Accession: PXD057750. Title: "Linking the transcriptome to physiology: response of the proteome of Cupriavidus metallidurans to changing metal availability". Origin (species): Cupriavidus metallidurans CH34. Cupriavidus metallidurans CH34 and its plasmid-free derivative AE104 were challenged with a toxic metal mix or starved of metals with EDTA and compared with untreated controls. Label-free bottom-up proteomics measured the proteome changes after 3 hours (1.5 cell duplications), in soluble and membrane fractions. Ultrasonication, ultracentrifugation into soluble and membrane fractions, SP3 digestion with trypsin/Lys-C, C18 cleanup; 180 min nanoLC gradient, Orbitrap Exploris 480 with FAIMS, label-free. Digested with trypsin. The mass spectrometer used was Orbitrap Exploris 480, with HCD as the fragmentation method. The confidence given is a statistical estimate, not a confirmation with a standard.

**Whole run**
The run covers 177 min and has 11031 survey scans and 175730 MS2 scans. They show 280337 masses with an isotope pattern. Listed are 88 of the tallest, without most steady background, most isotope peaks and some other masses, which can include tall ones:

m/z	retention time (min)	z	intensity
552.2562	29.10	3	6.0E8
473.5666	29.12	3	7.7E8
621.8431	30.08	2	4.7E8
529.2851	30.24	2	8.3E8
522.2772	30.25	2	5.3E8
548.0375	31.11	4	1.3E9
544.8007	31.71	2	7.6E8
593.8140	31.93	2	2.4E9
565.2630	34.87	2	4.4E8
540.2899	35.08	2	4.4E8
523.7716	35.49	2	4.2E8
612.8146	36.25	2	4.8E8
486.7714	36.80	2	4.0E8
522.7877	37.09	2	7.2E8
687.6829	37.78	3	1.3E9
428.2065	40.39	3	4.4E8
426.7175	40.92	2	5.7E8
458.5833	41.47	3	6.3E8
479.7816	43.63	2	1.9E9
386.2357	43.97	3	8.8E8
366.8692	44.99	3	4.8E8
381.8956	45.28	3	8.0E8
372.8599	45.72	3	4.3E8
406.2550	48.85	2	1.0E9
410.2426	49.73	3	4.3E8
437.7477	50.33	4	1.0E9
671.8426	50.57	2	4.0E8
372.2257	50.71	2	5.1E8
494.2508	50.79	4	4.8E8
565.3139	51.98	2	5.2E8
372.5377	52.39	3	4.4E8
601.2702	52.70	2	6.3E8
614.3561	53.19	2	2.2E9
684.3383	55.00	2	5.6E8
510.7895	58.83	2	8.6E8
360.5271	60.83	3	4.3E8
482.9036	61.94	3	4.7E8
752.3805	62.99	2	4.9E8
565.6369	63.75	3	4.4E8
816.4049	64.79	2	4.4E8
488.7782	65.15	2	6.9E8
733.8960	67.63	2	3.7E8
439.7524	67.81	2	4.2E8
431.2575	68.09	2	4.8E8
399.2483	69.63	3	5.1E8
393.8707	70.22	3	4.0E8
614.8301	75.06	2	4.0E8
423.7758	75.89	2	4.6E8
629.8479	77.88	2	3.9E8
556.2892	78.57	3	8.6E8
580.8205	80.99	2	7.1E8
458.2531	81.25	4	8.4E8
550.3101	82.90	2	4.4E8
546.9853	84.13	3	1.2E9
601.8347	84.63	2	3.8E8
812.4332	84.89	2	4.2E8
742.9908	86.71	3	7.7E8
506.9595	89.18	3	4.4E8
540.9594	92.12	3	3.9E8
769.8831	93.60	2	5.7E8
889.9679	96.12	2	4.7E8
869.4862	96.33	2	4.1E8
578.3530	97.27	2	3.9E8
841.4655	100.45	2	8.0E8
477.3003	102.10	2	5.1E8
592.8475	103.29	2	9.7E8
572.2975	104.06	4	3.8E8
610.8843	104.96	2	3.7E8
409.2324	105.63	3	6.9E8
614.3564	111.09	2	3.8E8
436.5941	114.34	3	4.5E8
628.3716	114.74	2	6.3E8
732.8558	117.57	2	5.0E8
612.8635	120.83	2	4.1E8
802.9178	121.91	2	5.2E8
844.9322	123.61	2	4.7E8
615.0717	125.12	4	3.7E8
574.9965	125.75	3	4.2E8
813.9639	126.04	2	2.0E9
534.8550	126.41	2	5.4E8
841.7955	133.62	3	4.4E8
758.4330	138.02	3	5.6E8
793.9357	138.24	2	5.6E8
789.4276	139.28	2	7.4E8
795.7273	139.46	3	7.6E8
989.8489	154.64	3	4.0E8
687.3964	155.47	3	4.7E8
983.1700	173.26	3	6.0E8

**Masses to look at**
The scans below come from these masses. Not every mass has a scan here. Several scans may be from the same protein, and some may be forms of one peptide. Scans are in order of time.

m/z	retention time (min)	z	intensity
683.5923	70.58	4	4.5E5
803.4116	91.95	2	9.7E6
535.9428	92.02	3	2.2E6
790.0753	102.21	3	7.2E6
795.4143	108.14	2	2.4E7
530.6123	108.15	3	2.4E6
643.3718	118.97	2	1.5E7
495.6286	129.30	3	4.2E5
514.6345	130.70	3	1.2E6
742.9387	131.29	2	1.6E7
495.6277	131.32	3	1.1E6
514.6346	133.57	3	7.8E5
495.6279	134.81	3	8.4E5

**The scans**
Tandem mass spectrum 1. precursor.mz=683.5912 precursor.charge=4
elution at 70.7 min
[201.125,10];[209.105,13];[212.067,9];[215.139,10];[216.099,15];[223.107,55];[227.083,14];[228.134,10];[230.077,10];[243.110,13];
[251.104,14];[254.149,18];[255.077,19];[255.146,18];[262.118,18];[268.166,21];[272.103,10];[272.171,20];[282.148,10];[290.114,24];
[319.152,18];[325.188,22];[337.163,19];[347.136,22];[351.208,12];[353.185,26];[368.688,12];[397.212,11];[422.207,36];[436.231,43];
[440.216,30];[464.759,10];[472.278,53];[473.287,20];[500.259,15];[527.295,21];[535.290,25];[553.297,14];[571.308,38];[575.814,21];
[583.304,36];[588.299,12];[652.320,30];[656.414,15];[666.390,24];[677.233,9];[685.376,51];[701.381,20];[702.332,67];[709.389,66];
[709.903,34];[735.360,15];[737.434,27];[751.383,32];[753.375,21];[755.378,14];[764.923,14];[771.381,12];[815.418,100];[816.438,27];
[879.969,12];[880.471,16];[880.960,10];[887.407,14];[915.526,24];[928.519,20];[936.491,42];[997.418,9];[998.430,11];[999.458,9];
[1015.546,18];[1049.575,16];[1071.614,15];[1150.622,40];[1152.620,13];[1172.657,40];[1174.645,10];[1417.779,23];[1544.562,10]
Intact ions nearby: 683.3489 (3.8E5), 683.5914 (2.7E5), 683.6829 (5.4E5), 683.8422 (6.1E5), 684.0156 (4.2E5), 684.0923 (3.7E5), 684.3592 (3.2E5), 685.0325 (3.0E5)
First choice: HAQVFSTADDNQPAVTIK[Carbamidomethyl]VYQGER (low, 40%) or something else (low, 60%)
Fragment assignments:
| m/z | ion |
|---|---|
| 209.105 | b2 |
| 268.166 | internal PAV |
| 319.152 | b3-H2O |
| 337.163 | b3 |
| 436.231 | b4 |
| 575.814 | y9++ |
| 583.304 | b5 |
| 652.320 | b6-H2O |
| 709.389 | y12++ |
| 751.383 | y6 |
| 753.375 | b7-H2O |
| 771.381 | b7 |
| 936.491 | y7 |
| 1049.575 | y8 |
| 1150.622 | y9 |
| 1417.779 | y12 |

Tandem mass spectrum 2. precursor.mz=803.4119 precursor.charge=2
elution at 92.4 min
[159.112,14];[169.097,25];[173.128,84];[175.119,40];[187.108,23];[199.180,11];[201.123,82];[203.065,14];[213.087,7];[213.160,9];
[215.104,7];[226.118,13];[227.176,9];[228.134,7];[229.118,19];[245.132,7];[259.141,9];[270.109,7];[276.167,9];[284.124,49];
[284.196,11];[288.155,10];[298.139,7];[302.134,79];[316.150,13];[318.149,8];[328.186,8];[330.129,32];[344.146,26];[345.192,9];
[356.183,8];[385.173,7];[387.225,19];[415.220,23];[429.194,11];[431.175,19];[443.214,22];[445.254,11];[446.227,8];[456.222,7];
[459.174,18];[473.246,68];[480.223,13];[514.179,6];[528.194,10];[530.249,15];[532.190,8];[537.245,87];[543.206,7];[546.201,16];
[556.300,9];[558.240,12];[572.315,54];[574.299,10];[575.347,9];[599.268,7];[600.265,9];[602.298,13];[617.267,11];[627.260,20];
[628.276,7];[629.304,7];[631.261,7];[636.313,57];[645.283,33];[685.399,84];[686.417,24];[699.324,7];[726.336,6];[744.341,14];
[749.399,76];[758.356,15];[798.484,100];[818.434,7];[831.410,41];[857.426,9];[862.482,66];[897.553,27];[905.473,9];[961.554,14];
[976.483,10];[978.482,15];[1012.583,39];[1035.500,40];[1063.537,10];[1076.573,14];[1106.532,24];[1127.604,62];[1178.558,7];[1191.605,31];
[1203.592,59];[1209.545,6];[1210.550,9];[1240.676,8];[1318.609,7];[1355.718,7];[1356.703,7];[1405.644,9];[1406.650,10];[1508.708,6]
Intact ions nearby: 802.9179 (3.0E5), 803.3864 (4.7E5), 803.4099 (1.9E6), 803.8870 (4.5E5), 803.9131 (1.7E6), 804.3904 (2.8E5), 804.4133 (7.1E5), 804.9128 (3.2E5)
First choice: VSDIDDVILVGGM[Oxidation]TR (very high, 99%)
Fragment assignments:
| m/z | ion |
|---|---|
| 159.112 | a2 |
| 169.097 | b2-H2O |
| 175.119 | y1 |
| 187.108 | b2 |
| 259.141 | y2-NH3 |
| 276.167 | y2 |
| 284.124 | b3-H2O |
| 298.139 | internal SDI-H2O |
| 302.134 | b3 |
| 316.150 | internal SDI |
| 328.186 | internal DVI |
| 330.129 | internal DDV |
| 344.146 | internal DID |
| 387.225 | a4 |
| 415.220 | b4 |
| 431.175 | internal SDID |
| 443.214 | internal IDDV |
| 459.174 | internal DIDD |
| 473.246 | y5-CH4SO |
| 480.223 | y4 |
| 530.249 | b5 |
| 537.245 | y5 |
| 572.315 | y6-CH4SO |
| 627.260 | b6-H2O |
| 636.313 | y6 |
| 685.399 | y7-CH4SO |
| 726.336 | b7-H2O |
| 744.341 | b7 |
| 749.399 | y7 |
| 798.484 | y8-CH4SO |
| 857.426 | b8 |
| 862.482 | y8 |
| 897.553 | y9-CH4SO |
| 961.554 | y9 |
| 1012.583 | y10-CH4SO |
| 1076.573 | y10 |
| 1127.604 | y11-CH4SO |
| 1191.605 | y11 |
| 1355.718 | y13-CH4SO |
Apparently also in the isolation window: SLSDPAGFWAEQAAR (2+, m/z 803.39): b2 201.123, b3 288.155, y4 445.254, y5 574.299, y7 831.410, y8 978.482, y9 1035.500, y10 1106.532, y11 1203.592, y12 1318.609, y13 1405.644

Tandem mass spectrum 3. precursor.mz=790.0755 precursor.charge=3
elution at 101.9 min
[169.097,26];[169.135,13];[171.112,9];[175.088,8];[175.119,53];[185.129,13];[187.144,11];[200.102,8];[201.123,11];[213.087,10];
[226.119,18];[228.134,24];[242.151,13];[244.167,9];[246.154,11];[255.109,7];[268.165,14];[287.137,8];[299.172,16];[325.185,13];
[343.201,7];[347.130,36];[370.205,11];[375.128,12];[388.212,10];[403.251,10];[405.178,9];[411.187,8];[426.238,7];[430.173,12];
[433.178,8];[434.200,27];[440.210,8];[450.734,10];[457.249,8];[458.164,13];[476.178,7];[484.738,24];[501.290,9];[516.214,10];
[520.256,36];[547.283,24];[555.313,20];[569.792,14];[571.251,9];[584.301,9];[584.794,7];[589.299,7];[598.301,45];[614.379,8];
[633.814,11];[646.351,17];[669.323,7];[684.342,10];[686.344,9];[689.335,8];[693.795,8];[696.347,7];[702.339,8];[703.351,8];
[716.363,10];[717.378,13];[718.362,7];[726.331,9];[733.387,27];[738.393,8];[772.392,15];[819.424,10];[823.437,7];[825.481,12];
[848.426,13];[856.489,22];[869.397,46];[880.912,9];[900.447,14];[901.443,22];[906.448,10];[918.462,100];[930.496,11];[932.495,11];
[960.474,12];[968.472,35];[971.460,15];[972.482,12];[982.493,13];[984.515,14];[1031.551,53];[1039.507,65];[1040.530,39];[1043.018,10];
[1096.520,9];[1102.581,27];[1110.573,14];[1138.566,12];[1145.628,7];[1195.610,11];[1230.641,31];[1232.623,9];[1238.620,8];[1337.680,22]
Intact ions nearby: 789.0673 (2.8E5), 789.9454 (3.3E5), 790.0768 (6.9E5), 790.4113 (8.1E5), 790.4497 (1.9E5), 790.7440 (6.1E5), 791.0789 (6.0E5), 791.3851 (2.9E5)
First choice: KDVNPDEAVAVGAAIQGSVLSGDR (very high, 99%)
Fragment assignments:
| m/z | ion |
|---|---|
| 171.112 | internal AV |
| 175.119 | y1 |
| 185.129 | internal AI |
| 200.102 | internal GAA |
| 201.123 | internal LS |
| 213.087 | internal PD |
| 226.119 | b2-H2O |
| 228.134 | internal AVG |
| 242.151 | internal IQ |
| 299.172 | internal IQG |
| 325.185 | b3-H2O |
| 343.201 | b3 |
| 434.200 | y4 |
| 440.210 | b4-NH3 |
| 450.734 | y9-H2O++ |
| 484.738 | b9++ |
| 520.256 | b10++ |
| 547.283 | y5 |
| 569.792 | b11++ |
| 589.299 | b12-H2O++ |
| 598.301 | b12++ |
| 633.814 | b13++ |
| 646.351 | y6 |
| 669.323 | b6 |
| 716.363 | y7-NH3 |
| 717.378 | b15-NH3++ |
| 733.387 | y7 |
| 772.392 | y8-H2O |
| 869.397 | b8 |
| 900.447 | y9-H2O |
| 901.443 | y9-NH3 |
| 918.462 | y9 |
| 968.472 | b9 |
| 1031.551 | y10 |
| 1039.507 | b10 |
| 1102.581 | y11 |
| 1110.573 | a11 |
| 1138.566 | b11 |
| 1195.610 | b12 |
| 1230.641 | y13 |
| 1337.680 | b14 |

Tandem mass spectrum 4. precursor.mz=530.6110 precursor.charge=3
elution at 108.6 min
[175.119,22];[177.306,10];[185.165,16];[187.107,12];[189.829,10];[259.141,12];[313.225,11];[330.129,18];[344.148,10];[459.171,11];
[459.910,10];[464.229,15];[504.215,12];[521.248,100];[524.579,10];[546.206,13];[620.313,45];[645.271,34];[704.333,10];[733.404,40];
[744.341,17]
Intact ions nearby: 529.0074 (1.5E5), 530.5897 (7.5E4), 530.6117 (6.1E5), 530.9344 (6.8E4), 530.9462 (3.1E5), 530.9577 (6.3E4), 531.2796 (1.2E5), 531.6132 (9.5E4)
Against scan 2, the neutral mass is about 16.00 Da lighter. The peaks in common include that scan's b2, b7 and y1. Moved by the same mass: scan 2's y4 to 464.229, y5 to 521.248, y6 to 620.313, y7 to 733.404.
First choice: VSDIDDVILVGGMTR (very high, 99%)
Fragment assignments:
| m/z | ion |
|---|---|
| 175.119 | y1 |
| 187.107 | b2 |
| 259.141 | y2-NH3 |
| 330.129 | internal DDV |
| 459.171 | internal DIDD |
| 464.229 | y4 |
| 521.248 | y5 |
| 620.313 | y6 |
| 645.271 | b6 |
| 733.404 | y7 |
| 744.341 | b7 |

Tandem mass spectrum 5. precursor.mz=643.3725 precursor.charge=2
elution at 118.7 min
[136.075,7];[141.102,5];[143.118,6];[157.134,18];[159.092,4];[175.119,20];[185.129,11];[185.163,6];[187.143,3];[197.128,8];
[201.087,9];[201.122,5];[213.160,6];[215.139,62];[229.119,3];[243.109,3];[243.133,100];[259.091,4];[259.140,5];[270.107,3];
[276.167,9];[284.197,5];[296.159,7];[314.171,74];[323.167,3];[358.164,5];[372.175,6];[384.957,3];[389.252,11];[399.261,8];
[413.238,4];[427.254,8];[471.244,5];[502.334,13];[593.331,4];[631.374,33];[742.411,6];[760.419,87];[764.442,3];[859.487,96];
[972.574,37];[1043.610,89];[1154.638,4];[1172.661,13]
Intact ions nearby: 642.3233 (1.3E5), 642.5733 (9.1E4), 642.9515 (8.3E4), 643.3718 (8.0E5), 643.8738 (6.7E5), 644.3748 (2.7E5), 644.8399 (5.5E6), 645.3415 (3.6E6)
First choice: LEALVEELITR (very high, 99%)
Fragment assignments:
| m/z | ion |
|---|---|
| 157.134 | internal AL-CO |
| 175.119 | y1 |
| 185.129 | internal AL |
| 185.163 | internal LV-CO |
| 201.087 | internal EA |
| 201.122 | internal VE-CO |
| 213.160 | internal LV |
| 215.139 | a2 |
| 229.119 | internal VE |
| 243.133 | b2 |
| 259.091 | internal EE |
| 259.140 | y2-NH3 |
| 276.167 | y2 |
| 284.197 | internal ALV |
| 296.159 | b3-H2O |
| 314.171 | b3 |
| 372.175 | internal EEL |
| 389.252 | y3 |
| 399.261 | a4 |
| 413.238 | internal EALV |
| 427.254 | b4 |
| 471.244 | internal LVEE |
| 502.334 | y4 |
| 631.374 | y5 |
| 742.411 | y6-H2O |
| 760.419 | y6 |
| 859.487 | y7 |
| 972.574 | y8 |
| 1043.610 | y9 |
| 1154.638 | y10-H2O |
| 1172.661 | y10 |

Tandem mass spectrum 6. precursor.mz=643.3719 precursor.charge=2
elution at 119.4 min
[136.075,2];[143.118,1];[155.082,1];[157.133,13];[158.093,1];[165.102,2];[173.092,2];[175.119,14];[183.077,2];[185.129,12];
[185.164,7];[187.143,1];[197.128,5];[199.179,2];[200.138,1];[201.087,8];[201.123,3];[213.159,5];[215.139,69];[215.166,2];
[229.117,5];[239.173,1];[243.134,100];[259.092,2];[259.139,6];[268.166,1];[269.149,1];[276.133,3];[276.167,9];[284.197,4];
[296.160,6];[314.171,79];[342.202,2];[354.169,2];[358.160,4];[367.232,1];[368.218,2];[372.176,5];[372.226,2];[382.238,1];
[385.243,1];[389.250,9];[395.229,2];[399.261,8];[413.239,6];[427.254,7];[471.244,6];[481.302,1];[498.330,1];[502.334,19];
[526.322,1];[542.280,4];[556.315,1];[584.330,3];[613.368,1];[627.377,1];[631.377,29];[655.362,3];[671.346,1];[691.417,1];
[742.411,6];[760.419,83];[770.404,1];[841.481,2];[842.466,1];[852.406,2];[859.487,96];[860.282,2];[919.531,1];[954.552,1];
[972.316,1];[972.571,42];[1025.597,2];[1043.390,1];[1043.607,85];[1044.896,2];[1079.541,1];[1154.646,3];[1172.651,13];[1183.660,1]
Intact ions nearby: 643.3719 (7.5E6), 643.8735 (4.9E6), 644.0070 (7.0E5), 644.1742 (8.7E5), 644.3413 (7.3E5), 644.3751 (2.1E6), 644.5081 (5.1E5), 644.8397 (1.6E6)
Same precursor as scan 5. The peaks in common include that scan's y3, y4, y5, y6, y7, y8, y9 and y10.
First choice: LEALVEELITR (very high, 99%)
Fragment assignments:
| m/z | ion |
|---|---|
| 157.133 | internal AL-CO |
| 158.093 | y1-NH3 |
| 173.092 | internal EA-CO |
| 175.119 | y1 |
| 183.077 | internal EA-H2O |
| 185.129 | internal AL |
| 185.164 | internal LV-CO |
| 201.087 | internal EA |
| 201.123 | internal VE-CO |
| 213.159 | internal LV |
| 215.139 | a2 |
| 229.117 | internal VE |
| 243.134 | b2 |
| 259.092 | internal EE |
| 259.139 | y2-NH3 |
| 276.167 | y2 |
| 284.197 | internal ALV |
| 296.160 | b3-H2O |
| 314.171 | b3 |
| 342.202 | internal LVE |
| 358.160 | internal VEE |
| 372.176 | internal EEL |
| 372.226 | y3-NH3 |
| 389.250 | y3 |
| 399.261 | a4 |
| 413.239 | internal EALV |
| 427.254 | b4 |
| 471.244 | internal LVEE |
| 498.330 | a5 |
| 502.334 | y4 |
| 526.322 | b5 |
| 613.368 | y5-H2O |
| 631.377 | y5 |
| 655.362 | b6 |
| 742.411 | y6-H2O |
| 760.419 | y6 |
| 841.481 | y7-H2O |
| 842.466 | y7-NH3 |
| 859.487 | y7 |
| 954.552 | y8-H2O |
| 972.571 | y8 |
| 1025.597 | y9-H2O |
| 1043.607 | y9 |
| 1154.646 | y10-H2O |
| 1172.651 | y10 |

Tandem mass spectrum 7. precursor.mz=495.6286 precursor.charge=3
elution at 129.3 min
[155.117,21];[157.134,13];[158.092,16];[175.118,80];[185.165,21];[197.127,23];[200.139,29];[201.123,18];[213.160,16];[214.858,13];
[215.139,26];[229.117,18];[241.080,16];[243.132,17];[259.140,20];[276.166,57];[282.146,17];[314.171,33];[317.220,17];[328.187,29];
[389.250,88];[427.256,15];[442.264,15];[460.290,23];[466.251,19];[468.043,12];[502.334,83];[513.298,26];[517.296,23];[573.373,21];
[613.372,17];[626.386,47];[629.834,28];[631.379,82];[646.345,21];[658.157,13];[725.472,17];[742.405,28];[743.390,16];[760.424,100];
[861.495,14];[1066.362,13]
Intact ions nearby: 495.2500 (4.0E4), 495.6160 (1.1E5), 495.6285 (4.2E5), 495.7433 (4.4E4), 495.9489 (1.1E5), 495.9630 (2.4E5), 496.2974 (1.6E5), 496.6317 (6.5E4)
Against scan 5, this peptide measures about 199.13 Da heavier. Shared peaks include that scan's y1, y2, y3, y4, y5 and y6. Shifted by that mass: scan 5's b2 to 442.264 (b4 here), b3 to 513.298 (b5 here), b4 to 626.386 (b6 here).
First choice: AKLEALVEELITR (very high, 99%)
Fragment assignments:
| m/z | ion |
|---|---|
| 158.092 | y1-NH3 |
| 175.118 | y1 |
| 185.165 | internal LV-CO |
| 197.127 | internal IT-H2O |
| 200.139 | b2 |
| 201.123 | internal VE-CO |
| 213.160 | internal LV |
| 215.139 | internal IT |
| 229.117 | internal VE |
| 243.132 | internal LE |
| 259.140 | y2-NH3 |
| 276.166 | y2 |
| 314.171 | internal LEA |
| 389.250 | y3 |
| 427.256 | internal LEAL |
| 442.264 | b4 |
| 502.334 | y4 |
| 513.298 | b5 |
| 613.372 | y5-H2O |
| 626.386 | b6 |
| 631.379 | y5 |
| 742.405 | y6-H2O |
| 743.390 | y6-NH3 |
| 760.424 | y6 |

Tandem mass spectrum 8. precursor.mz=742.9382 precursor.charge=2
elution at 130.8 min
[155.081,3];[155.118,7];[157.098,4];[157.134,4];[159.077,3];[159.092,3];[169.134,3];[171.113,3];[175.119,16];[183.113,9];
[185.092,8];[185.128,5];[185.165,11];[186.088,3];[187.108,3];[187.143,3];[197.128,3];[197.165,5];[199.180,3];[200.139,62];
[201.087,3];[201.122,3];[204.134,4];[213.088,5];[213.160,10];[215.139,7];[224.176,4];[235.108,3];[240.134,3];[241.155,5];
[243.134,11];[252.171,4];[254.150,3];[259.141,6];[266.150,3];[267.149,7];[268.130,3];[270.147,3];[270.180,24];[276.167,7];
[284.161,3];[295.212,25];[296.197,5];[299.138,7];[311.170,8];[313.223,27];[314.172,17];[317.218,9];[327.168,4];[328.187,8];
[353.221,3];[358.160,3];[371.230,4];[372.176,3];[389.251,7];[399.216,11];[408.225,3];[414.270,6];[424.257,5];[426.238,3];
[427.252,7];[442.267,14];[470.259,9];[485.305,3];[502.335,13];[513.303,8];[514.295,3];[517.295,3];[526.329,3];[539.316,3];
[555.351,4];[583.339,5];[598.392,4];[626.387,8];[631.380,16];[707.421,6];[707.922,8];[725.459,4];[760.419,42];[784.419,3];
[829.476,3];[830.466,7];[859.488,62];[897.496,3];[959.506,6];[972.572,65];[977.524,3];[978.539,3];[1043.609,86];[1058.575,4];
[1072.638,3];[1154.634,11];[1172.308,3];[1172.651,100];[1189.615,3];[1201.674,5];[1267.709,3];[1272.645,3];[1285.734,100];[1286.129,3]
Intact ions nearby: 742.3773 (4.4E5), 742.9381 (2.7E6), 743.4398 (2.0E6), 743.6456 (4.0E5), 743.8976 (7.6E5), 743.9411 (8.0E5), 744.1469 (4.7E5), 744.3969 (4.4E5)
Same neutral mass as scan 7, at another charge, but 2 min later. Recurring here: scan 7's b5, b6, y1, y2, y3, y4, y5 and y6.
First choice: AKLEALVEELITR (very high, 99%)
Fragment assignments:
| m/z | ion |
|---|---|
| 157.134 | internal AL-CO |
| 175.119 | y1 |
| 183.113 | b2-NH3 |
| 185.128 | internal AL |
| 187.143 | internal IT-CO |
| 197.128 | internal IT-H2O |
| 200.139 | b2 |
| 201.087 | internal EA |
| 215.139 | internal IT |
| 243.134 | internal LE |
| 259.141 | y2-NH3 |
| 276.167 | y2 |
| 295.212 | b3-H2O |
| 296.197 | b3-NH3 |
| 313.223 | b3 |
| 314.172 | internal LEA |
| 358.160 | internal VEE |
| 371.230 | internal KLE |
| 372.176 | internal EEL |
| 389.251 | y3 |
| 414.270 | a4 |
| 424.257 | b4-H2O |
| 442.267 | b4 |
| 485.305 | y4-NH3 |
| 502.335 | y4 |
| 513.303 | b5 |
| 598.392 | a6 |
| 626.387 | b6 |
| 631.380 | y5 |
| 707.421 | y12++ |
| 707.922 | y12++ iso1 |
| 725.459 | b7 |
| 760.419 | y6 |
| 859.488 | y7 |
| 972.572 | y8 |
| 1043.609 | y9 |
| 1154.634 | y10-H2O |
| 1172.651 | y10 |
| 1285.734 | y11 |
Apparently also in the isolation window: VLDVVEALEAEGIK (2+, m/z 742.91): b2 213.160, y3 317.218, b3 328.187, b4 427.252, y5 517.295, y8 830.466, y9 959.506, y10 1058.575

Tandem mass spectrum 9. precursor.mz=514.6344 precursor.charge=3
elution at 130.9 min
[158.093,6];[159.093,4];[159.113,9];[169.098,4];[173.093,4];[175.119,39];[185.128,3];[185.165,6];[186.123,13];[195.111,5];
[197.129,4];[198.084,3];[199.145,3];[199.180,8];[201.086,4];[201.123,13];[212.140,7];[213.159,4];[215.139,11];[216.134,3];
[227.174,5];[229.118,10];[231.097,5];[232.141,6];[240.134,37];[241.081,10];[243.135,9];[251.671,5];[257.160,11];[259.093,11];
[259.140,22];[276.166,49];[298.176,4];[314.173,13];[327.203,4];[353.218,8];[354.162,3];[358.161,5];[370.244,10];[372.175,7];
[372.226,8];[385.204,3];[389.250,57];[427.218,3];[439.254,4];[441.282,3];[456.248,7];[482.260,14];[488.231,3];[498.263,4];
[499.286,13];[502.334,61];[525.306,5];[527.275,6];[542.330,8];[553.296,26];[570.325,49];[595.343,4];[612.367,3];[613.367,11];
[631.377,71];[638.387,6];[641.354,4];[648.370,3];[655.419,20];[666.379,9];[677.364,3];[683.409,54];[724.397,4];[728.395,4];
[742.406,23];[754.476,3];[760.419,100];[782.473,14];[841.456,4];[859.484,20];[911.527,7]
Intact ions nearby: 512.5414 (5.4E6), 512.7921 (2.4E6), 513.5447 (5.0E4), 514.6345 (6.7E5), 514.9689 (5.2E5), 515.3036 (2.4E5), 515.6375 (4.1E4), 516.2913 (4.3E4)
Against scan 7, this peptide measures about 57.02 Da heavier. The peaks in common include that scan's y1, y2, y3, y4, y5 and y6. Moved by the same mass: scan 7's b2 to 257.160, b4 to 499.286, b5 to 570.325, b6 to 683.409.
First choice: [Carbamidomethyl]-AKLEALVEELITR (low, 55%) or AK[Carbamidomethyl]LEALVEELITR (very low, 20%) or something else (very low, 25%)
The peaks do not settle the modification site.
Fragment assignments for the leading candidate:
| m/z | ion |
|---|---|
| 158.093 | y1-NH3 |
| 173.093 | internal EA-CO |
| 175.119 | y1 |
| 185.128 | internal AL |
| 185.165 | internal LV-CO |
| 186.123 | y3-H2O++ |
| 197.129 | internal IT-H2O |
| 199.180 | internal LI-CO |
| 201.086 | internal EA |
| 201.123 | internal VE-CO |
| 213.159 | internal LV |
| 215.139 | internal IT |
| 227.174 | internal LI |
| 229.118 | internal VE |
| 231.097 | internal EE-CO |
| 240.134 | b2-NH3 |
| 241.081 | internal EE-H2O |
| 243.135 | internal LE |
| 251.671 | y4++ |
| 257.160 | b2 |
| 259.093 | internal EE |
| 259.140 | y2-NH3 |
| 276.166 | y2 |
| 314.173 | internal LEA |
| 353.218 | b3-NH3 |
| 358.161 | internal VEE |
| 370.244 | b3 |
| 372.175 | internal EEL |
| 372.226 | y3-NH3 |
| 389.250 | y3 |
| 482.260 | b4-NH3 |
| 499.286 | b4 |
| 502.334 | y4 |
| 542.330 | a5 |
| 553.296 | b5-NH3 |
| 570.325 | b5 |
| 613.367 | y5-H2O |
| 631.377 | y5 |
| 666.379 | b6-NH3 |
| 683.409 | b6 |
| 742.406 | y6-H2O |
| 754.476 | a7 |
| 760.419 | y6 |
| 782.473 | b7 |
| 859.484 | y7 |

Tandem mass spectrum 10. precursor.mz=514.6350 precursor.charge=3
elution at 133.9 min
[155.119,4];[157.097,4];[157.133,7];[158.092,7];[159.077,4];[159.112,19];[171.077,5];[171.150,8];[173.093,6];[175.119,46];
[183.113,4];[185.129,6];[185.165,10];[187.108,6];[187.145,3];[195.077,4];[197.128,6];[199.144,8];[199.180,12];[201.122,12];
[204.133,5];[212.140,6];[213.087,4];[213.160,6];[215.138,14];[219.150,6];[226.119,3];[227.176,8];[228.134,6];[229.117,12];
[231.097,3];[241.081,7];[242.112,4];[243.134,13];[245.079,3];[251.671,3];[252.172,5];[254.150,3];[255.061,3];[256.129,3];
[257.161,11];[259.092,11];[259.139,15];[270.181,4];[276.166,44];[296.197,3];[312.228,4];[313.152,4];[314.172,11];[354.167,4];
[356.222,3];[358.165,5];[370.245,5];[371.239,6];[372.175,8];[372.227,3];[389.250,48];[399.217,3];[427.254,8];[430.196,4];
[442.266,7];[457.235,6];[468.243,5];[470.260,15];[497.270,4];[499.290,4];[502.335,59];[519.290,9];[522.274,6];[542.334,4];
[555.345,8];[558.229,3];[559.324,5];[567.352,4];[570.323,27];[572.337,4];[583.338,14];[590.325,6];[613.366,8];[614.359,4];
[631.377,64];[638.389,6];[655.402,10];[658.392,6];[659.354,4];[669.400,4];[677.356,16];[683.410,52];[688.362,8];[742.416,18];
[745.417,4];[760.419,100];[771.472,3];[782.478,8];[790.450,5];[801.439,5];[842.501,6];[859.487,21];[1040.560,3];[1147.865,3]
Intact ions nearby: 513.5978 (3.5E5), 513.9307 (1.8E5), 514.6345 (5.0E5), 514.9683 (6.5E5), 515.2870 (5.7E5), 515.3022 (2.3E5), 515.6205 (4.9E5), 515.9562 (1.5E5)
First choice: AK[Carbamidomethyl]LEALVEELITR (low, 40%) or [Carbamidomethyl]-AKLEALVEELITR (very low, 30%) or something else (very low, 30%)
The peaks do not settle the modification site.
Fragment assignments for the leading candidate:
| m/z | ion |
|---|---|
| 157.133 | internal AL-CO |
| 158.092 | y1-NH3 |
| 175.119 | y1 |
| 185.129 | internal AL |
| 185.165 | internal LV-CO |
| 187.145 | internal IT-CO |
| 197.128 | internal IT-H2O |
| 199.180 | internal LI-CO |
| 201.122 | internal VE-CO |
| 213.160 | internal LV |
| 215.138 | internal IT |
| 227.176 | internal LI |
| 229.117 | internal VE |
| 231.097 | internal EE-CO |
| 241.081 | internal EE-H2O |
| 243.134 | internal LE |
| 251.671 | y4++ |
| 257.161 | b2 |
| 259.092 | internal EE |
| 259.139 | y2-NH3 |
| 276.166 | y2 |
| 314.172 | internal LEA |
| 354.167 | internal EEL-H2O |
| 370.245 | b3 |
| 371.239 | y3-H2O |
| 372.175 | internal EEL |
| 372.227 | y3-NH3 |
| 389.250 | y3 |
| 427.254 | internal LEAL |
| 499.290 | b4 |
| 502.335 | y4 |
| 570.323 | b5 |
| 613.366 | y5-H2O |
| 631.377 | y5 |
| 683.410 | b6 |
| 742.416 | y6-H2O |
| 760.419 | y6 |
| 782.478 | b7 |
| 859.487 | y7 |
| 1040.560 | b9 |

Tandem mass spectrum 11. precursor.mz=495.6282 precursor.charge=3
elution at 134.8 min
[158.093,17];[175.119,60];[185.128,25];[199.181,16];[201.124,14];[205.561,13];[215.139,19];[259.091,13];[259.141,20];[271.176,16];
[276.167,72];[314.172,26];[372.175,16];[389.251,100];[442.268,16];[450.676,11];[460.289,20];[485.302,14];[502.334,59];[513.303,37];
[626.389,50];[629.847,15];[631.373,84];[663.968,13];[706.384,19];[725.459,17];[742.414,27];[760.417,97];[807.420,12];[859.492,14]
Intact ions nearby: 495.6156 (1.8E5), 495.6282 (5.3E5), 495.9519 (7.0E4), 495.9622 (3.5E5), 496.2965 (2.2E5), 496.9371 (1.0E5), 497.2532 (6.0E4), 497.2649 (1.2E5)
Same neutral mass as scan 8, at another charge, but 4 min later. Recurring here: that scan's b7, y1, y2, y3, y4, y5, y6 and y7.
First choice: AKLEALVEELITR (very high, 99%)
Fragment assignments:
| m/z | ion |
|---|---|
| 158.093 | y1-NH3 |
| 175.119 | y1 |
| 185.128 | internal AL |
| 215.139 | internal IT |
| 259.091 | internal EE |
| 259.141 | y2-NH3 |
| 276.167 | y2 |
| 314.172 | internal LEA |
| 372.175 | internal EEL |
| 389.251 | y3 |
| 442.268 | b4 |
| 485.302 | y4-NH3 |
| 502.334 | y4 |
| 513.303 | b5 |
| 626.389 | b6 |
| 631.373 | y5 |
| 725.459 | b7 |
| 742.414 | y6-H2O |
| 760.417 | y6 |
| 859.492 | y7 |

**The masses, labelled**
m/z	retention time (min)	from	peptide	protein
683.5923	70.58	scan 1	HAQVFSTADDNQPAVTIK[Carbamidomethyl]VYQGER (only a guess)	dnaK, if the peptide is right
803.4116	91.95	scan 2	VSDIDDVILVGGM[Oxidation]TR	dnaK
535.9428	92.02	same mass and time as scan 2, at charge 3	VSDIDDVILVGGM[Oxidation]TR	dnaK
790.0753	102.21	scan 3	KDVNPDEAVAVGAAIQGSVLSGDR	dnaK
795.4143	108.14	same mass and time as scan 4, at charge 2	VSDIDDVILVGGMTR	dnaK
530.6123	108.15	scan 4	VSDIDDVILVGGMTR	dnaK
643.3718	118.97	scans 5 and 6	LEALVEELITR	dnaK
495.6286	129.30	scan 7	AKLEALVEELITR	dnaK
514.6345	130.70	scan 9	[Carbamidomethyl]-AKLEALVEELITR (uncertain)	dnaK, if the peptide is right
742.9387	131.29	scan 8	AKLEALVEELITR	dnaK
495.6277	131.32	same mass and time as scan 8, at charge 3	AKLEALVEELITR	dnaK
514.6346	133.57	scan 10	AK[Carbamidomethyl]LEALVEELITR (only a guess)	dnaK, if the peptide is right
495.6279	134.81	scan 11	AKLEALVEELITR	dnaK

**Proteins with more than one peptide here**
- Scans 2, 3, 4, 5, 6, 7, 8 and 11: 4 peptides of Chaperone protein DnaK (dnaK, O33522). These scans cover residues 304-316, 332-346 and 364-387 of its 648 residues. Scans 1, 9 and 10 may belong here too.